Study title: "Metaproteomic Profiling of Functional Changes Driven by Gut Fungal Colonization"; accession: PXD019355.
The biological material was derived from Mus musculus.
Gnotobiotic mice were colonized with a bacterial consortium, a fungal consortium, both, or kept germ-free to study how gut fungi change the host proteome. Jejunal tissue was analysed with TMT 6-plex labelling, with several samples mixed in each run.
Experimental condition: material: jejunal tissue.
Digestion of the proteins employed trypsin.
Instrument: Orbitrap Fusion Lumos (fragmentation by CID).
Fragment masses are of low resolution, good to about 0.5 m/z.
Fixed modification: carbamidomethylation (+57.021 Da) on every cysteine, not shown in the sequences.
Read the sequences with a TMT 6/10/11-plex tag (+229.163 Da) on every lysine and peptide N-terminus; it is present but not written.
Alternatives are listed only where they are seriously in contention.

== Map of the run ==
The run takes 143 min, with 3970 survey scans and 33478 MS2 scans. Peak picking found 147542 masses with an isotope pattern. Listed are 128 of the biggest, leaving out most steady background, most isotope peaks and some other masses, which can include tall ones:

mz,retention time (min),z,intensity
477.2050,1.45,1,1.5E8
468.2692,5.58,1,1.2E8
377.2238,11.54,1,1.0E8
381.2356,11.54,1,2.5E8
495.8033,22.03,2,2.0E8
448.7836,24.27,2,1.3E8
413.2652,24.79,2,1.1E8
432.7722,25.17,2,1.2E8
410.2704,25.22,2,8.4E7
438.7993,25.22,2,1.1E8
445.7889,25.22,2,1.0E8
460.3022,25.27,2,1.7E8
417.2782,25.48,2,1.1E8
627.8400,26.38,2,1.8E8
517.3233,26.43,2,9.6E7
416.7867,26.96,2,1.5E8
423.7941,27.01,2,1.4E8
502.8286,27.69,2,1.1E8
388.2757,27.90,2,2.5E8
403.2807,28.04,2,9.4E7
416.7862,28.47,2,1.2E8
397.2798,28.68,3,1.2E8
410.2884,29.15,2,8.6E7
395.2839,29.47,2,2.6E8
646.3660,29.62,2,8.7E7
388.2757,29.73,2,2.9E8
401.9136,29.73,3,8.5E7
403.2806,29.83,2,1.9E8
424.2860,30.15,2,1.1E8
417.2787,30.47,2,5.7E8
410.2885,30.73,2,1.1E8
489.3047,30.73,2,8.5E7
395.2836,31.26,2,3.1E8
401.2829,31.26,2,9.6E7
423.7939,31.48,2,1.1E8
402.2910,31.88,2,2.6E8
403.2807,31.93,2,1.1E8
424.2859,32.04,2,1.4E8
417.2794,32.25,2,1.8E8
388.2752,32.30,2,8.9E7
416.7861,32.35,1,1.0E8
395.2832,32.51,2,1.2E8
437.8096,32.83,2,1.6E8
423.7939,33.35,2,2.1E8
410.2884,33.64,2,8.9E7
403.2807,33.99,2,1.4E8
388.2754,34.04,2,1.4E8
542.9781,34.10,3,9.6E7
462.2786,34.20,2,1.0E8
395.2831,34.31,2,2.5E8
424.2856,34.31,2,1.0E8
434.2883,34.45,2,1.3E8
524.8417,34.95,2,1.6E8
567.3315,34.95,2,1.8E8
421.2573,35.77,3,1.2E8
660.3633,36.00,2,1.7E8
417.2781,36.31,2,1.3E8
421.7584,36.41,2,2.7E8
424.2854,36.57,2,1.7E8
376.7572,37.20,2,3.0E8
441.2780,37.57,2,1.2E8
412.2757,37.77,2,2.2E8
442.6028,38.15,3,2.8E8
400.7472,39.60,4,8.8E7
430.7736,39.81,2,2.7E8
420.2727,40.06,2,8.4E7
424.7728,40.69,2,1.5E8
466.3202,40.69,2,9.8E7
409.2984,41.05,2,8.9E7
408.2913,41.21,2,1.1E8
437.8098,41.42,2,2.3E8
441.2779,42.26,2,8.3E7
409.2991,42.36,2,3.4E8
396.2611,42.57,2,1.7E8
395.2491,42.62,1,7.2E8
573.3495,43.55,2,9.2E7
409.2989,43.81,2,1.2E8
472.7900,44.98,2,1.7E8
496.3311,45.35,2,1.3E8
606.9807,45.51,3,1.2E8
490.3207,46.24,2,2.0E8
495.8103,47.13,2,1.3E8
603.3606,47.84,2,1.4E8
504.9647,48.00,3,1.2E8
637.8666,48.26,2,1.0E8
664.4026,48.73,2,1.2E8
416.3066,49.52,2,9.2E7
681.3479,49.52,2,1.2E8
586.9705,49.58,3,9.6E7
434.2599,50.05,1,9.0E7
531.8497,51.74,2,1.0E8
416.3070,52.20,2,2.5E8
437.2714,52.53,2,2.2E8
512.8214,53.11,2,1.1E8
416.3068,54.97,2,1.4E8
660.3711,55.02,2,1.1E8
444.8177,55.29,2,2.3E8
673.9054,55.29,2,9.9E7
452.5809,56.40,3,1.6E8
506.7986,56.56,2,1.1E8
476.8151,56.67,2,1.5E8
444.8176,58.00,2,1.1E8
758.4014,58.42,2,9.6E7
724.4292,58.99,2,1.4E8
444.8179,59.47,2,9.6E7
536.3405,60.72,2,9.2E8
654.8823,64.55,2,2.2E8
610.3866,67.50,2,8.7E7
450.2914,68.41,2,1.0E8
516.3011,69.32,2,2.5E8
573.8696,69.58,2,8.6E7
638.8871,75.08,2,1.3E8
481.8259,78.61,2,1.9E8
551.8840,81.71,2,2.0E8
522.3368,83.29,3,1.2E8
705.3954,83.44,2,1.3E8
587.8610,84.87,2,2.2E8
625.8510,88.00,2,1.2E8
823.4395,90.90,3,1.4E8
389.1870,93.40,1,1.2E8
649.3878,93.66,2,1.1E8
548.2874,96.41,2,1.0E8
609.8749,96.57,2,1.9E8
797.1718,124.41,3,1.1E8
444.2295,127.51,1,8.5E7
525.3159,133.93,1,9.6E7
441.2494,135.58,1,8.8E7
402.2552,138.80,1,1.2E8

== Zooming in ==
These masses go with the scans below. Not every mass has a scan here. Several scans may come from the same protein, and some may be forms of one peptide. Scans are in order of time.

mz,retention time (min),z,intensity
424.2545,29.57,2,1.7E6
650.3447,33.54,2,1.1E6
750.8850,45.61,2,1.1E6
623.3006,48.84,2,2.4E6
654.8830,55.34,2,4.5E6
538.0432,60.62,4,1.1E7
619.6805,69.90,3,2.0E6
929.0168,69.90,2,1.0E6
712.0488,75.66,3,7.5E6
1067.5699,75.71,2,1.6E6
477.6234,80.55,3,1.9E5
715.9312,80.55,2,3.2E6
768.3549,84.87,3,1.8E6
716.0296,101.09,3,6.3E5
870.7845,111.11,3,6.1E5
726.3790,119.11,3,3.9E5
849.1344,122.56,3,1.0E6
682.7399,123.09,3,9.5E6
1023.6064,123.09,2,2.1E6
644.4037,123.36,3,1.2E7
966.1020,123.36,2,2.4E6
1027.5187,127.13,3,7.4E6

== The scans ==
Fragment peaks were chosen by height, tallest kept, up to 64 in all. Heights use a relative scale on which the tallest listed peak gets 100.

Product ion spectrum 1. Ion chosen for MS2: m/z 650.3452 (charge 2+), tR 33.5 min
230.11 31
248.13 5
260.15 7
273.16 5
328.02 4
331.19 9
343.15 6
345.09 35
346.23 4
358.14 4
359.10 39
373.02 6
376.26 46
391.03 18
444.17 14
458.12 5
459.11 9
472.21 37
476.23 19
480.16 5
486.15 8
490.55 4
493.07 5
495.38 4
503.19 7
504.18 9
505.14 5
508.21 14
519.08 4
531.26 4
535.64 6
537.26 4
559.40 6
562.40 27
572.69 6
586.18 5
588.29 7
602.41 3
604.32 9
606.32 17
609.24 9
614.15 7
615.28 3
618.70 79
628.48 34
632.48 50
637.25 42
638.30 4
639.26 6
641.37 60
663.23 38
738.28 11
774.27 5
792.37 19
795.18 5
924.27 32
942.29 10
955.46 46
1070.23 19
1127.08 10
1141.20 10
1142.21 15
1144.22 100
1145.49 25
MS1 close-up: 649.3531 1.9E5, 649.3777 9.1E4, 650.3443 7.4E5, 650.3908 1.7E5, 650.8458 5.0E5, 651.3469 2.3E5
Putative peptide: DYETGEK
Estimated confidence: confident, 99%
Could also be: none close
From: Sucrase-isomaltase, intestinal (Sis, F8VQM5)
Peak assignments: 345.09 b(1); 358.14 y(1)-18; 376.26 y(1); 480.16 a(2); 508.21 b(2); 562.40 y(3); 609.24 a(3); 637.25 b(3); 638.30 b(3)+i; 641.37 p-18(2+); 663.23 y(4); 738.28 b(4); 774.27 y(5)-18; 792.37 y(5); 795.18 b(5); 924.27 b(6); 955.46 y(6)

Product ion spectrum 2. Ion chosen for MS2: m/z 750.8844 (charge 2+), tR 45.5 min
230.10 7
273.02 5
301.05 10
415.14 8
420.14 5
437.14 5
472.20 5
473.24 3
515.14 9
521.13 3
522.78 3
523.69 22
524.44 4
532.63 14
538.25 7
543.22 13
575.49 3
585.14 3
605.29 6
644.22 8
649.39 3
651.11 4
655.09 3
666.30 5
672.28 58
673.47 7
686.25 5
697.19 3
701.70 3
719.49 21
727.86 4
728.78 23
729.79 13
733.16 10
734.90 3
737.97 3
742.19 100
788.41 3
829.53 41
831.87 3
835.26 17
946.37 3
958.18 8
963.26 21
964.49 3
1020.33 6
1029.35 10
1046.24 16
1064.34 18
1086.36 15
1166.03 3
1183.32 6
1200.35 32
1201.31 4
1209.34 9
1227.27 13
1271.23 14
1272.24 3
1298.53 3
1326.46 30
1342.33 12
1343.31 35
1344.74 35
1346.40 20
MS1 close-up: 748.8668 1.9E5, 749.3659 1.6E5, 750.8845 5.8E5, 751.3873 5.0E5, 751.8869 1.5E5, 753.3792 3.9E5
Putative peptide: ANGAEYQTYVR
Estimated confidence: confident, 99%
Could also be: none close
From: Sucrase-isomaltase, intestinal (Sis, F8VQM5)
Peak assignments: 273.02 a(1); 301.05 b(1); 415.14 b(2); 420.14 y(3)-17; 437.14 y(3); 472.20 b(3); 515.14 a(4) or y(8)(2+); 521.13 y(4)-17; 538.25 y(4); 543.22 b(4); 644.22 a(5); 655.09 b(5)-17; 666.30 y(5); 672.28 b(5); 673.47 b(5)+i; 742.19 p-18(2+); 829.53 y(6); 835.26 b(6); 946.37 b(7)-17; 958.18 y(7); 963.26 b(7); 1029.35 y(8); 1046.24 b(8)-18; 1064.34 b(8); 1086.36 y(9); 1183.32 y(10)-17; 1200.35 y(10); 1201.31 y(10)+i; 1209.34 b(9)-18; 1227.27 b(9); 1298.53 a(10); 1326.46 b(10)

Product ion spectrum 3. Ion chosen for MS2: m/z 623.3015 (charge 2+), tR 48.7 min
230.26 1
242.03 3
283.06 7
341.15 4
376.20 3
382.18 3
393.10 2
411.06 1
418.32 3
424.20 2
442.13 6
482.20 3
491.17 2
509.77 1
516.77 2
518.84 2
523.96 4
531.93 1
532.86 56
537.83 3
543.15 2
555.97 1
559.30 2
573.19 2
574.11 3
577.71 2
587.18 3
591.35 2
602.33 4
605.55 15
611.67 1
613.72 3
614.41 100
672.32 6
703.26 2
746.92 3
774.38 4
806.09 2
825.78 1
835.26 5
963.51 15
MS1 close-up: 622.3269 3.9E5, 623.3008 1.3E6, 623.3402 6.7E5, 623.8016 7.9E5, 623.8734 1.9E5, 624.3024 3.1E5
Against scan 2, the neutral mass is about 255.17 Da lighter. Recurring here: that scan's b(4), b(5), b(6) and b(7). Moved by the same mass: that scan's y(4) to 283.06 (y(2) here), y(6) to 574.11 (y(4) here), y(7) to 703.26 (y(5) here), y(8) to 774.38 (y(6) here).
Putative peptide: ANGAEYQTY
Estimated confidence: confident, 99%
Could also be: none close
From: Sucrase-isomaltase, intestinal (Sis, F8VQM5)
Peak assignments: 283.06 y(2); 543.15 b(4); 574.11 y(4); 614.41 p-18(2+); 672.32 b(5); 703.26 y(5); 774.38 y(6); 835.26 b(6); 963.51 b(7)

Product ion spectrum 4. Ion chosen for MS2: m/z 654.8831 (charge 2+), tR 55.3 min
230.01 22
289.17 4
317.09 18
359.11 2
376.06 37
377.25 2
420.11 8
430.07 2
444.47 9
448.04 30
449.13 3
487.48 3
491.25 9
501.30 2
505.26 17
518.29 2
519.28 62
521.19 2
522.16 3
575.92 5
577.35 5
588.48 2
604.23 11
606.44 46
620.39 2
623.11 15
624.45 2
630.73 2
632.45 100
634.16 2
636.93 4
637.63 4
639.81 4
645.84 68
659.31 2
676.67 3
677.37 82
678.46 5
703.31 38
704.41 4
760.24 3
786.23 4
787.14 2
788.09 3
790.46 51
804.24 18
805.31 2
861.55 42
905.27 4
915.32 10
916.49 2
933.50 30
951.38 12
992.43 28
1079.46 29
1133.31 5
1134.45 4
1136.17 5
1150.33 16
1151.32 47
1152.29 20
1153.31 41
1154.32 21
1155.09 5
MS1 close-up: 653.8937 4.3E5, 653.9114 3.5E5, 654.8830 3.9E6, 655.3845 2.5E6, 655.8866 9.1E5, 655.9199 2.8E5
Putative peptide: SMAIATEK
Estimated confidence: confident, 99%
Could also be: none close
From: Sucrase-isomaltase, intestinal (Sis, F8VQM5)
Peak assignments: 289.17 a(1); 317.09 b(1); 359.11 y(1)-17; 376.06 y(1); 377.25 y(1)+i; 420.11 a(2); 430.07 b(2)-18; 448.04 b(2); 449.13 b(2)+i; 491.25 a(3); 501.30 b(3)-18; 505.26 y(2); 519.28 b(3); 604.23 a(4); 606.44 y(3); 632.45 b(4); 645.84 p-18(2+); 659.31 y(4)-18; 677.37 y(4); 678.46 y(4)+i; 703.31 b(5); 704.41 b(5)+i; 790.46 y(5); 804.24 b(6); 805.31 b(6)+i; 861.55 y(6); 915.32 b(7)-18; 916.49 b(7)-18+i; 933.50 b(7); 992.43 y(7)

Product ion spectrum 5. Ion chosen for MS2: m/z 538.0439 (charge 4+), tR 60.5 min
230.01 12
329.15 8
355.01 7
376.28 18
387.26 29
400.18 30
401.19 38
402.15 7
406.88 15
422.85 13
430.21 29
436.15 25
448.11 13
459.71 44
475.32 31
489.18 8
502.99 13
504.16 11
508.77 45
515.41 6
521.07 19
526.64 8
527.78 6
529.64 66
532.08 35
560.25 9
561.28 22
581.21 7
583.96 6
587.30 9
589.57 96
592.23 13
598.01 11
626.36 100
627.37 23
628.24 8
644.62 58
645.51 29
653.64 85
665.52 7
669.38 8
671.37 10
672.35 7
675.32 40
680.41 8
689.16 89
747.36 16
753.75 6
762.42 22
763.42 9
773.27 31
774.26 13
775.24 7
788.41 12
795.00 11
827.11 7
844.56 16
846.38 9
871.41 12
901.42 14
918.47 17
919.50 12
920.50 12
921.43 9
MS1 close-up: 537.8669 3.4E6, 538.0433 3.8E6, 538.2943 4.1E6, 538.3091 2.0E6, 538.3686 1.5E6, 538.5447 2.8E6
Putative peptide: GLPEFAQDLHNHGQK
Estimated confidence: confident, 99%
Could also be: none close
From: Sucrase-isomaltase, intestinal (Sis, F8VQM5)
Peak assignments: 355.01 y(7)(3+); 376.28 y(1); 400.18 b(2); 406.88 y(5)(2+); 436.15 y(9)(3+); 459.71 y(10)(3+); 475.32 y(6)(2+); 508.77 y(11)(3+); 532.08 y(7)(2+); 561.28 y(3); 583.96 y(13)(3+); 589.57 y(8)(2+); 626.36 b(4); 627.37 b(4)+i; 653.64 y(9)(2+); 669.38 b(10)(2+); 689.16 y(10)(2+); 762.42 y(11)(2+); 773.27 b(5); 774.26 b(5)+i; 795.00 b(12)(2+); 827.11 y(12)(2+); 844.56 b(6)

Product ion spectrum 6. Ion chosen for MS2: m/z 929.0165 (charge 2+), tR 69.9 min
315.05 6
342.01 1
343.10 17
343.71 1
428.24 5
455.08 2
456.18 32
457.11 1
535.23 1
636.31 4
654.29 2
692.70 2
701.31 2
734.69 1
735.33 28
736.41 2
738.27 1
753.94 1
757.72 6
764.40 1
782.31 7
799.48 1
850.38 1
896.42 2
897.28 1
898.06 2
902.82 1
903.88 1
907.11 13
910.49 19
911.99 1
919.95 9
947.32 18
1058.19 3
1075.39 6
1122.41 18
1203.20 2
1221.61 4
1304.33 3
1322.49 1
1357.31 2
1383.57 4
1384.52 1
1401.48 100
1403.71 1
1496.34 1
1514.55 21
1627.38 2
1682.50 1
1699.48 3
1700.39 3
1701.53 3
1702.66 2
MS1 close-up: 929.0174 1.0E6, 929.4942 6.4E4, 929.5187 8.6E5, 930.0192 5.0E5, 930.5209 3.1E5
Putative peptide: IIPTQQPDVTTTASR
Estimated confidence: confident, 99%
Could also be: none close
From: Sucrase-isomaltase, intestinal (Sis, F8VQM5)
Peak assignments: 343.10 b(1); 428.24 a(2); 456.18 b(2); 457.11 b(2)+i; 701.31 y(13)(2+); 735.33 y(7); 736.41 y(7)+i; 757.72 y(14)(2+); 782.31 b(5); 910.49 b(6); 919.95 p-18(2+); 947.32 y(9); 1058.19 y(10)-17; 1075.39 y(10); 1122.41 b(8); 1221.61 b(9); 1383.57 y(13)-18; 1401.48 y(13); 1514.55 y(14)

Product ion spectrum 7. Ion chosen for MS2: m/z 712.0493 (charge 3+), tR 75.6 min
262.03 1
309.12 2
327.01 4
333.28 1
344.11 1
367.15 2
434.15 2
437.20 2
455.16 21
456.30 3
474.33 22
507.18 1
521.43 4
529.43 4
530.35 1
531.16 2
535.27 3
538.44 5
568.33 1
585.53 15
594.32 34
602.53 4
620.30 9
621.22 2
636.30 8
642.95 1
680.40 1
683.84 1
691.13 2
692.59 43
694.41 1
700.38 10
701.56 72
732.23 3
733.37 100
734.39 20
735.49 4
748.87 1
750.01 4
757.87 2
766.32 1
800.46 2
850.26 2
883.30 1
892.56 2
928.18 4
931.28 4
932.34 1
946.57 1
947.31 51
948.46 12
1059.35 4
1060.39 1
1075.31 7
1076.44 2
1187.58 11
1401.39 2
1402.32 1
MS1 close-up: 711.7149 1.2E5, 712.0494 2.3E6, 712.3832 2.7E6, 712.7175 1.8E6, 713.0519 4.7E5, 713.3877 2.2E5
Against scan 6, this peptide measures about 277.11 Da heavier. The peaks in common include scan 6's y(9), y(10) and y(13)(2+). Shifted by that mass: scan 6's b(1) to 620.30 (b(4) here), b(2) to 733.37 (b(5) here), b(5) to 1059.35 (b(8) here), b(6) to 1187.58 (b(9) here).
Putative peptide: GGYIIPTQQPDVTTTASR
Estimated confidence: confident, 99%
Could also be: none close
From: Sucrase-isomaltase, intestinal (Sis, F8VQM5)
Peak assignments: 474.33 y(9)(2+); 529.43 y(10)-18(2+); 535.27 y(5); 538.44 y(10)(2+); 585.53 b(9)-18(2+); 594.32 b(9)(2+); 602.53 y(11)(2+); 620.30 b(4); 621.22 b(4)+i; 636.30 y(6); 700.38 b(11)(2+); 701.56 y(13)(2+); 733.37 b(5); 734.39 b(5)+i; 750.01 b(12)(2+); 850.26 y(8); 892.56 b(15)-18(2+); 928.18 b(16)-18(2+); 931.28 b(7); 932.34 b(7)+i; 947.31 y(9); 948.46 y(9)+i; 1059.35 b(8); 1060.39 b(8)+i; 1075.31 y(10); 1076.44 y(10)+i; 1187.58 b(9)

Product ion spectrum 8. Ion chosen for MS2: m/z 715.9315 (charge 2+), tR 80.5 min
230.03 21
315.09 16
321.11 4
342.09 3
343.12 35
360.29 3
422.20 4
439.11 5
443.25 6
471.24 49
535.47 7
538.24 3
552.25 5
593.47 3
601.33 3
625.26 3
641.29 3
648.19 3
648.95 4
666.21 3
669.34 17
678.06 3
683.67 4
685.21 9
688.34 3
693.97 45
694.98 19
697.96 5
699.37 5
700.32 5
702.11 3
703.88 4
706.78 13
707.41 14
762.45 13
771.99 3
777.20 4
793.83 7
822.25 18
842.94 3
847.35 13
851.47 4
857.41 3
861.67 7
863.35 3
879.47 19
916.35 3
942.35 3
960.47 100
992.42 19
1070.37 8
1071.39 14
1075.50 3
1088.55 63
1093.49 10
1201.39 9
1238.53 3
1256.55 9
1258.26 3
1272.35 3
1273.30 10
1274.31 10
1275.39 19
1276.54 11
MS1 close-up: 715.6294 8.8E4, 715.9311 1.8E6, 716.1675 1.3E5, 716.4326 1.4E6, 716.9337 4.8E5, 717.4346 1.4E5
Putative peptide: IQPTPIITYR
Estimated confidence: confident, 99%
Could also be: none close
From: Sucrase-isomaltase, intestinal (Sis, F8VQM5)
Peak assignments: 315.09 a(1); 321.11 y(2)-17; 343.12 b(1); 422.20 y(3)-17; 439.11 y(3); 443.25 a(2); 471.24 b(2); 552.25 y(4); 641.29 a(4); 669.34 b(4); 706.78 p-18(2+); 762.45 y(6); 851.47 a(6); 863.35 y(7); 879.47 b(6); 960.47 y(8); 992.42 b(7); 1088.55 y(9); 1093.49 b(8); 1256.55 b(9)

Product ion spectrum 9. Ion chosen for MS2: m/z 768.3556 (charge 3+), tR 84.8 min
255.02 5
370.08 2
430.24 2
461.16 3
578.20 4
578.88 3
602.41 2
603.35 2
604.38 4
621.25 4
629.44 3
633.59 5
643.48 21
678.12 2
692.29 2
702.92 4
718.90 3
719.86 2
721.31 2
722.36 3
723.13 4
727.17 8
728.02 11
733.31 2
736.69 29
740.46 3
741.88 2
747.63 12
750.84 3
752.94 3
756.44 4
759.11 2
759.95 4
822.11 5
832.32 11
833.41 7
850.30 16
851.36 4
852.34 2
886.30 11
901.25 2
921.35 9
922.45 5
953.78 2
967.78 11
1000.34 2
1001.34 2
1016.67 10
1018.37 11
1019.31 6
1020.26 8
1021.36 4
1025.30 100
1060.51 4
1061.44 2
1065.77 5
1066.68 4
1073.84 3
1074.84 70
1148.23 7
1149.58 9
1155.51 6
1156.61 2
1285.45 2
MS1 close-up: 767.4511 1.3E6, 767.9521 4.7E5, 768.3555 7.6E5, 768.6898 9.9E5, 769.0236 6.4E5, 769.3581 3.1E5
Putative peptide: TLCMDAVQHWGNQYDVH
Estimated confidence: confident, 99%
Could also be: none close
From: Sucrase-isomaltase, intestinal (Sis, F8VQM5)
Peak assignments: 255.02 y(2); 370.08 y(3); 578.20 y(9)(2+); 604.38 b(3); 643.48 b(9)(2+); 736.69 b(10)(2+); 832.32 y(7); 833.41 y(7)+i; 850.30 b(5) or y(14)(2+); 886.30 b(13)(2+); 921.35 b(6); 922.45 b(6)+i; 967.78 b(14)(2+); 1018.37 y(8); 1019.31 y(8)+i; 1025.30 b(15)(2+); 1074.84 b(16)(2+); 1155.51 y(9); 1156.61 y(9)+i

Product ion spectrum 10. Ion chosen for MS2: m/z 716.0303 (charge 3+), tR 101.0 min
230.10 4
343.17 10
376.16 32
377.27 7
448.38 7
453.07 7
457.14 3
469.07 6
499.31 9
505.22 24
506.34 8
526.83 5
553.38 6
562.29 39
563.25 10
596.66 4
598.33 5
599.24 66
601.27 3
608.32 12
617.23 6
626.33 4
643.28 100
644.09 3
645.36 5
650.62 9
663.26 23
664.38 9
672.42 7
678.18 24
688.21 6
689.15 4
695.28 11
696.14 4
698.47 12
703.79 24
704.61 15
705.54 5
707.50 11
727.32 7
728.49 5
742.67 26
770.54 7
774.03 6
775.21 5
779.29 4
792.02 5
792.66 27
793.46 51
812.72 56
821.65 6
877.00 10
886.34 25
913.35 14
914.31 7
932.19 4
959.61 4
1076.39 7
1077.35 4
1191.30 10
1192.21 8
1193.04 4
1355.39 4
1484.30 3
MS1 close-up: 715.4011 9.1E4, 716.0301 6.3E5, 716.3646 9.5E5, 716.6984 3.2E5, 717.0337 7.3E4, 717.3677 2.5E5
Against scan 1, this peptide measures about 846.39 Da heavier. The peaks in common include that scan's y(1), y(3) and y(4).
Putative peptide: IPDATWYDYETGEK
Estimated confidence: confident, 99%
Could also be: none close
From: Sucrase-isomaltase, intestinal (Sis, F8VQM5)
Peak assignments: 343.17 b(1); 376.16 y(1); 377.27 y(1)+i; 505.22 y(2); 506.34 y(2)+i; 526.83 y(7)-18(2+); 562.29 y(3); 563.25 y(3)+i; 608.32 y(8)-18(2+) or b(4)-18; 617.23 y(8)(2+); 626.33 b(4); 645.36 y(4)-18; 663.26 y(4); 664.38 y(4)+i; 678.18 b(9)(2+); 727.32 b(5); 742.67 b(10)(2+); 792.66 b(11)(2+); 812.72 b(12)-18(2+); 877.00 b(13)-18(2+); 886.34 b(13)(2+); 913.35 b(6); 914.31 b(6)+i; 1076.39 b(7); 1077.35 b(7)+i

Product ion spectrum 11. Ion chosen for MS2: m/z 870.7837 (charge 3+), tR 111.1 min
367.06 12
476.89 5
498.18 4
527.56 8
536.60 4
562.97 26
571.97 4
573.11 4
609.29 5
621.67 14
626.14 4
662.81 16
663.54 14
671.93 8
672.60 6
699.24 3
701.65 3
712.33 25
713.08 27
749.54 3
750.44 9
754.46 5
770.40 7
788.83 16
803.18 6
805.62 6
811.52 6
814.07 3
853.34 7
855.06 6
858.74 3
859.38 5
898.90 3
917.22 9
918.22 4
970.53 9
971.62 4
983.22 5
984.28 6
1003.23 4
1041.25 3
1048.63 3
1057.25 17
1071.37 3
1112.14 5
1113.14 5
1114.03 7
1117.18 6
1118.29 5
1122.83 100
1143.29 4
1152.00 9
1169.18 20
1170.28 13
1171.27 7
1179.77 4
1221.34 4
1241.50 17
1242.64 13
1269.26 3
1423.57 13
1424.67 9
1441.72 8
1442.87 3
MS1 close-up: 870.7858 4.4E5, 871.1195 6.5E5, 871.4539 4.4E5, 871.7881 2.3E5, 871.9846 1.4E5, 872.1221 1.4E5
Putative peptide: VLGLSATVTAVTVGENDQQMNPH
Estimated confidence: confident, 99%
Could also be: none close
From: Sucrase-isomaltase, intestinal (Sis, F8VQM5)
Peak assignments: 367.06 y(3); 498.18 y(4); 621.67 b(11)(2+); 626.14 y(5); 662.81 b(12)-18(2+); 671.93 b(12)(2+); 699.24 b(5); 712.33 b(13)-18(2+); 750.44 b(14)(2+); 770.40 b(6); 853.34 b(7)-18; 970.53 b(8); 971.62 b(8)+i; 983.22 y(8); 1057.25 b(19)(2+); 1122.83 b(20)(2+); 1241.50 b(11); 1242.64 b(11)+i; 1441.72 b(13); 1442.87 b(13)+i

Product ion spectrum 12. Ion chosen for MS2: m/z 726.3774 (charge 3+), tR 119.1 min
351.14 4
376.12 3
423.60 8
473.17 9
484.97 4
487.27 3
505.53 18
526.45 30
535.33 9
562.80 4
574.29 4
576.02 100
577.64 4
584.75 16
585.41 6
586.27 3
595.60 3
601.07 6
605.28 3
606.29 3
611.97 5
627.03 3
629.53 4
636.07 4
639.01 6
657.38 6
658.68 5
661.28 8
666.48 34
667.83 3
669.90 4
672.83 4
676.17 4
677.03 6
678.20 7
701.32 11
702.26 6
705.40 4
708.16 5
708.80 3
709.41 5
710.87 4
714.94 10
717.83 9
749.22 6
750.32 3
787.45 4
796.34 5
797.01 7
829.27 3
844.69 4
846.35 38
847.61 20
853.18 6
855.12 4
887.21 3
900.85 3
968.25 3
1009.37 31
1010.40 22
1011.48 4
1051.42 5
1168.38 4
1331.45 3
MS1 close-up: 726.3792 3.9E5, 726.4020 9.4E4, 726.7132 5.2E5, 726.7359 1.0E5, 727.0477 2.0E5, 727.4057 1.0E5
Putative peptide: GEVWPGLTVYPDFTNPR
Estimated confidence: probable, 90%
Could also be: none close
From: Sucrase-isomaltase, intestinal (Sis, F8VQM5)
Peak assignments: 423.60 y(7)(2+); 505.53 y(8)(2+); 526.45 b(8)-18(2+); 535.33 b(8)(2+); 576.02 b(9)-18(2+); 584.75 b(9)(2+); 605.28 y(10)(2+); 666.48 b(10)(2+); 701.32 b(4); 702.26 b(4)+i; 714.94 b(11)(2+); 749.22 y(6); 750.32 y(6)+i; 829.27 y(7)-17; 846.35 y(7); 1009.37 y(8); 1010.40 y(8)+i

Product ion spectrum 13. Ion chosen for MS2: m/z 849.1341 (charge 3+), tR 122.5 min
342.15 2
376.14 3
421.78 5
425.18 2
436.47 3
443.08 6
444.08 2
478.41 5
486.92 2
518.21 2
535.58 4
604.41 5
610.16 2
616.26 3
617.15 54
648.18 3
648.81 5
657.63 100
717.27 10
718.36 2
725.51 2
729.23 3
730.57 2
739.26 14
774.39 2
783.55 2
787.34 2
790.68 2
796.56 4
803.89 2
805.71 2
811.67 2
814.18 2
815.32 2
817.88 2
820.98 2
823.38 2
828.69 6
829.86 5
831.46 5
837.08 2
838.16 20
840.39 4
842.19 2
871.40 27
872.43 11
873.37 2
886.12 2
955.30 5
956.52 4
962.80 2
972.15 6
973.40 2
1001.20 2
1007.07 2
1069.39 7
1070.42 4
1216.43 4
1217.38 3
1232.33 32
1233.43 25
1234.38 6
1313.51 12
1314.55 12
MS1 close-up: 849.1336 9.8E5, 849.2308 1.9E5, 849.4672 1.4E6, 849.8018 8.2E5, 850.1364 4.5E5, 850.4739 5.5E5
Putative peptide: GCAPNLLNYPPFTPGILDK
Estimated confidence: confident, 99%
Could also be: none close
From: Sucrase-isomaltase, intestinal (Sis, F8VQM5)
Peak assignments: 376.14 y(1); 518.21 b(3); 617.15 b(9)(2+); 657.63 y(10)(2+); 717.27 y(4); 718.36 y(4)+i; 729.23 b(5); 739.26 y(11)(2+); 774.39 y(5); 838.16 b(13)(2+); 871.40 y(6); 872.43 y(6)+i; 955.30 b(7); 1069.39 b(8); 1070.42 b(8)+i; 1216.43 y(9); 1217.38 y(9)+i; 1232.33 b(9); 1233.43 b(9)+i; 1313.51 y(10); 1314.55 y(10)+i

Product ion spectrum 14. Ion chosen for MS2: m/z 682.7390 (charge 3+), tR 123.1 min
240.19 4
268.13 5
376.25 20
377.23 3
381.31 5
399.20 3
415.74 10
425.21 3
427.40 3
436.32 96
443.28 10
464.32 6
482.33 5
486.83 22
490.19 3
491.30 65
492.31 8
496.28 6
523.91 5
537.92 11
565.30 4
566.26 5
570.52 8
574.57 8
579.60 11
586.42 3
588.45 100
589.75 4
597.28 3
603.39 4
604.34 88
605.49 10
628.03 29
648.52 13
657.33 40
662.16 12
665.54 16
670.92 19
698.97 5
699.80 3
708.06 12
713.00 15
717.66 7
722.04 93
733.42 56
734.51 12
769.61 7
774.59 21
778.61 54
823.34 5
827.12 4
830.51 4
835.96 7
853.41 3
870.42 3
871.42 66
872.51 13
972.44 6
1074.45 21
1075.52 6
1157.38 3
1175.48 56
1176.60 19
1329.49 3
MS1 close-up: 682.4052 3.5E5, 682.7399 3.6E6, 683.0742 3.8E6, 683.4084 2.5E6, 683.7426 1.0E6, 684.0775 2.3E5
Compared with scan 13, this peptide measures about 499.19 Da lighter. Shared peaks include that scan's y(1), y(5), y(6) and y(10)(2+). Moved by the same mass, divided by the ion's charge: that scan's b(8) to 570.52 (b(3) here), b(9) to 733.42 (b(4) here), b(13)(2+) to 588.45 (b(8)(2+) here).
Putative peptide: LLNYPPFTPGILDK
Estimated confidence: confident, 99%
Could also be: none close
From: Sucrase-isomaltase, intestinal (Sis, F8VQM5)
Peak assignments: 376.25 y(1); 377.23 y(1)+i; 415.74 b(5)(2+); 436.32 y(6)(2+); 486.83 y(7)(2+); 491.30 y(2); 492.31 y(2)+i; 537.92 b(7)(2+); 570.52 b(3); 579.60 b(8)-18(2+); 586.42 y(3)-18; 588.45 b(8)(2+); 604.34 y(3); 605.49 y(3)+i; 628.03 b(9)-18(2+); 648.52 y(10)-18(2+); 657.33 y(10)(2+); 665.54 b(10)(2+); 713.00 b(11)-18(2+); 722.04 b(11)(2+); 733.42 b(4); 734.51 b(4)+i; 769.61 b(12)-18(2+); 774.59 y(5); 778.61 b(12)(2+); 827.12 b(13)-18(2+); 830.51 b(5); 835.96 b(13)(2+); 853.41 y(6)-18; 871.42 y(6); 872.51 y(6)+i; 972.44 y(7); 1074.45 b(7); 1075.52 b(7)+i; 1175.48 b(8); 1176.60 b(8)+i

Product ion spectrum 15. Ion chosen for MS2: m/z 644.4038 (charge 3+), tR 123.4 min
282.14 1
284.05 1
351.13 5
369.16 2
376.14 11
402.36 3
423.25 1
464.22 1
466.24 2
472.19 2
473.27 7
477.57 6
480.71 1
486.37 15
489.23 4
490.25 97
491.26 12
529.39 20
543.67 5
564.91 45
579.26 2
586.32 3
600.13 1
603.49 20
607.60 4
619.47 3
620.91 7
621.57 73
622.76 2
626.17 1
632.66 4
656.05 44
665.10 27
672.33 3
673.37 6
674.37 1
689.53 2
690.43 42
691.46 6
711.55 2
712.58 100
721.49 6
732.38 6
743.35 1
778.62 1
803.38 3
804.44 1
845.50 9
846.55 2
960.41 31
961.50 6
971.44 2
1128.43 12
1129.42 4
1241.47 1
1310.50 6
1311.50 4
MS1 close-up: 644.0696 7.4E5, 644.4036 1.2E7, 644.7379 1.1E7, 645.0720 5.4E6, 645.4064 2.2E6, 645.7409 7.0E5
Putative peptide: YIIILDPAISINK
Estimated confidence: confident, 99%
Could also be: none close
From: Sucrase-isomaltase, intestinal (Sis, F8VQM5)
Peak assignments: 376.14 y(1); 402.36 y(5)(2+); 473.27 y(2)-17; 486.37 y(7)(2+); 490.25 y(2); 491.26 y(2)+i; 529.39 b(7)(2+); 543.67 y(8)(2+); 564.91 b(8)(2+); 586.32 y(3)-17; 603.49 y(3); 619.47 b(3); 621.57 b(9)(2+); 656.05 b(10)-18(2+); 665.10 b(10)(2+); 672.33 y(4)-18; 673.37 y(4)-17; 674.37 y(4)-17+i; 690.43 y(4); 691.46 y(4)+i; 712.58 b(11)-18(2+); 721.49 b(11)(2+); 732.38 b(4); 803.38 y(5); 804.44 y(5)+i; 845.50 b(5); 846.55 b(5)+i; 960.41 b(6); 961.50 b(6)+i; 1128.43 b(8); 1129.42 b(8)+i

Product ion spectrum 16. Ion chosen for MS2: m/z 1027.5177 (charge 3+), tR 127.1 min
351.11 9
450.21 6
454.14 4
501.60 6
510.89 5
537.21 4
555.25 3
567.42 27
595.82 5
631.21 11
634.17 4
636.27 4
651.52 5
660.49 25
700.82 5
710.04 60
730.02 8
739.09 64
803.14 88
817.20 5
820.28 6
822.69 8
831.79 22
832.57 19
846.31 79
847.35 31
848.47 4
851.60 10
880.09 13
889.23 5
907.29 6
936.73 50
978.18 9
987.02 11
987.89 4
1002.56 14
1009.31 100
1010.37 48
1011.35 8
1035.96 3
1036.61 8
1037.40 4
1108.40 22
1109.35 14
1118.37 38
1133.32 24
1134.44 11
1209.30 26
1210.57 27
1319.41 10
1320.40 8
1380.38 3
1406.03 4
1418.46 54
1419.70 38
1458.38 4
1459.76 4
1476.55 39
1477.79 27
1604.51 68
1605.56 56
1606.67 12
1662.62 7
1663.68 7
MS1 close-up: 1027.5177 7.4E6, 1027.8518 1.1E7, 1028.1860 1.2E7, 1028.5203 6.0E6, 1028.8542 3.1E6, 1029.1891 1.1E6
Compared with scan 12, this peptide measures about 903.42 Da heavier. The peaks in common include that scan's y(7) and y(8). Shifted by that mass, divided by the ion's charge: that scan's b(4) to 1604.51 (b(13) here), b(8)(2+) to 987.02 (b(17)(2+) here), b(9)(2+) to 1036.61 (b(18)(2+) here), b(10)(2+) to 1118.37 (b(19)(2+) here).
Putative peptide: ESDGTTSLIGEVWPGLTVYPDFTNPR
Estimated confidence: probable, 90%
Could also be: none close
From: Sucrase-isomaltase, intestinal (Sis, F8VQM5)
Peak assignments: 567.42 b(9)(2+); 634.17 y(5); 730.02 y(13)-18(2+) or y(13)-17(2+); 739.09 y(13)(2+); 803.14 b(13)(2+); 820.28 b(6); 822.69 y(14)-18(2+); 831.79 y(14)(2+); 846.31 y(7); 847.35 y(7)+i; 851.60 b(14)(2+); 880.09 b(15)(2+); 889.23 b(7)-18; 907.29 b(7); 936.73 b(16)(2+); 987.02 b(17)(2+); 1009.31 y(8); 1010.37 y(8)+i; 1036.61 b(18)(2+); 1108.40 y(9); 1109.35 y(9)+i; 1118.37 b(19)(2+); 1133.32 b(9); 1134.44 b(9)+i; 1209.30 y(10); 1319.41 b(11); 1320.40 b(11)+i; 1418.46 b(12); 1476.55 y(13); 1604.51 b(13); 1605.56 b(13)+i; 1662.62 y(14); 1663.68 y(14)+i

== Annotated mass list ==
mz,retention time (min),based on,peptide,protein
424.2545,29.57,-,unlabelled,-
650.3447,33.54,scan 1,DYETGEK,Sis
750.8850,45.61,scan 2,ANGAEYQTYVR,Sis
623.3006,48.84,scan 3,ANGAEYQTY,Sis
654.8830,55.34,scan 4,SMAIATEK,Sis
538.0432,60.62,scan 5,GLPEFAQDLHNHGQK,Sis
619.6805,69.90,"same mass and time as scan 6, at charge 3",IIPTQQPDVTTTASR,Sis
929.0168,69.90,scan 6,IIPTQQPDVTTTASR,Sis
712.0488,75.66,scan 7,GGYIIPTQQPDVTTTASR,Sis
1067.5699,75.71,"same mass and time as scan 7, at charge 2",GGYIIPTQQPDVTTTASR,Sis
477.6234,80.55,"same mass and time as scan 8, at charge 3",IQPTPIITYR,Sis
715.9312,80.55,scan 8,IQPTPIITYR,Sis
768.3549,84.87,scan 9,TLCMDAVQHWGNQYDVH,Sis
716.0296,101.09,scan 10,IPDATWYDYETGEK,Sis
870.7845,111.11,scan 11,VLGLSATVTAVTVGENDQQMNPH,Sis
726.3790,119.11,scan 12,GEVWPGLTVYPDFTNPR,Sis
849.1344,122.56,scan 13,GCAPNLLNYPPFTPGILDK,Sis
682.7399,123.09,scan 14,LLNYPPFTPGILDK,Sis
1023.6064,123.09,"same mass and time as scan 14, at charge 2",LLNYPPFTPGILDK,Sis
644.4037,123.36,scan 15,YIIILDPAISINK,Sis
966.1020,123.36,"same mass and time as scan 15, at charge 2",YIIILDPAISINK,Sis
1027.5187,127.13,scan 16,ESDGTTSLIGEVWPGLTVYPDFTNPR,Sis

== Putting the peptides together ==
- Scans 1, 2, 3, 4, 5, 6, 7, 8, 9, 10, 11, 12, 13, 14, 15 and 16: 16 peptides of Sucrase-isomaltase, intestinal (Sis, F8VQM5). These scans cover residues 296-305, 397-424, 426-436, 446-471, 509-527, 533-549, 555-562, 747-760, 783-800 and 870-892 of its 1818 residues.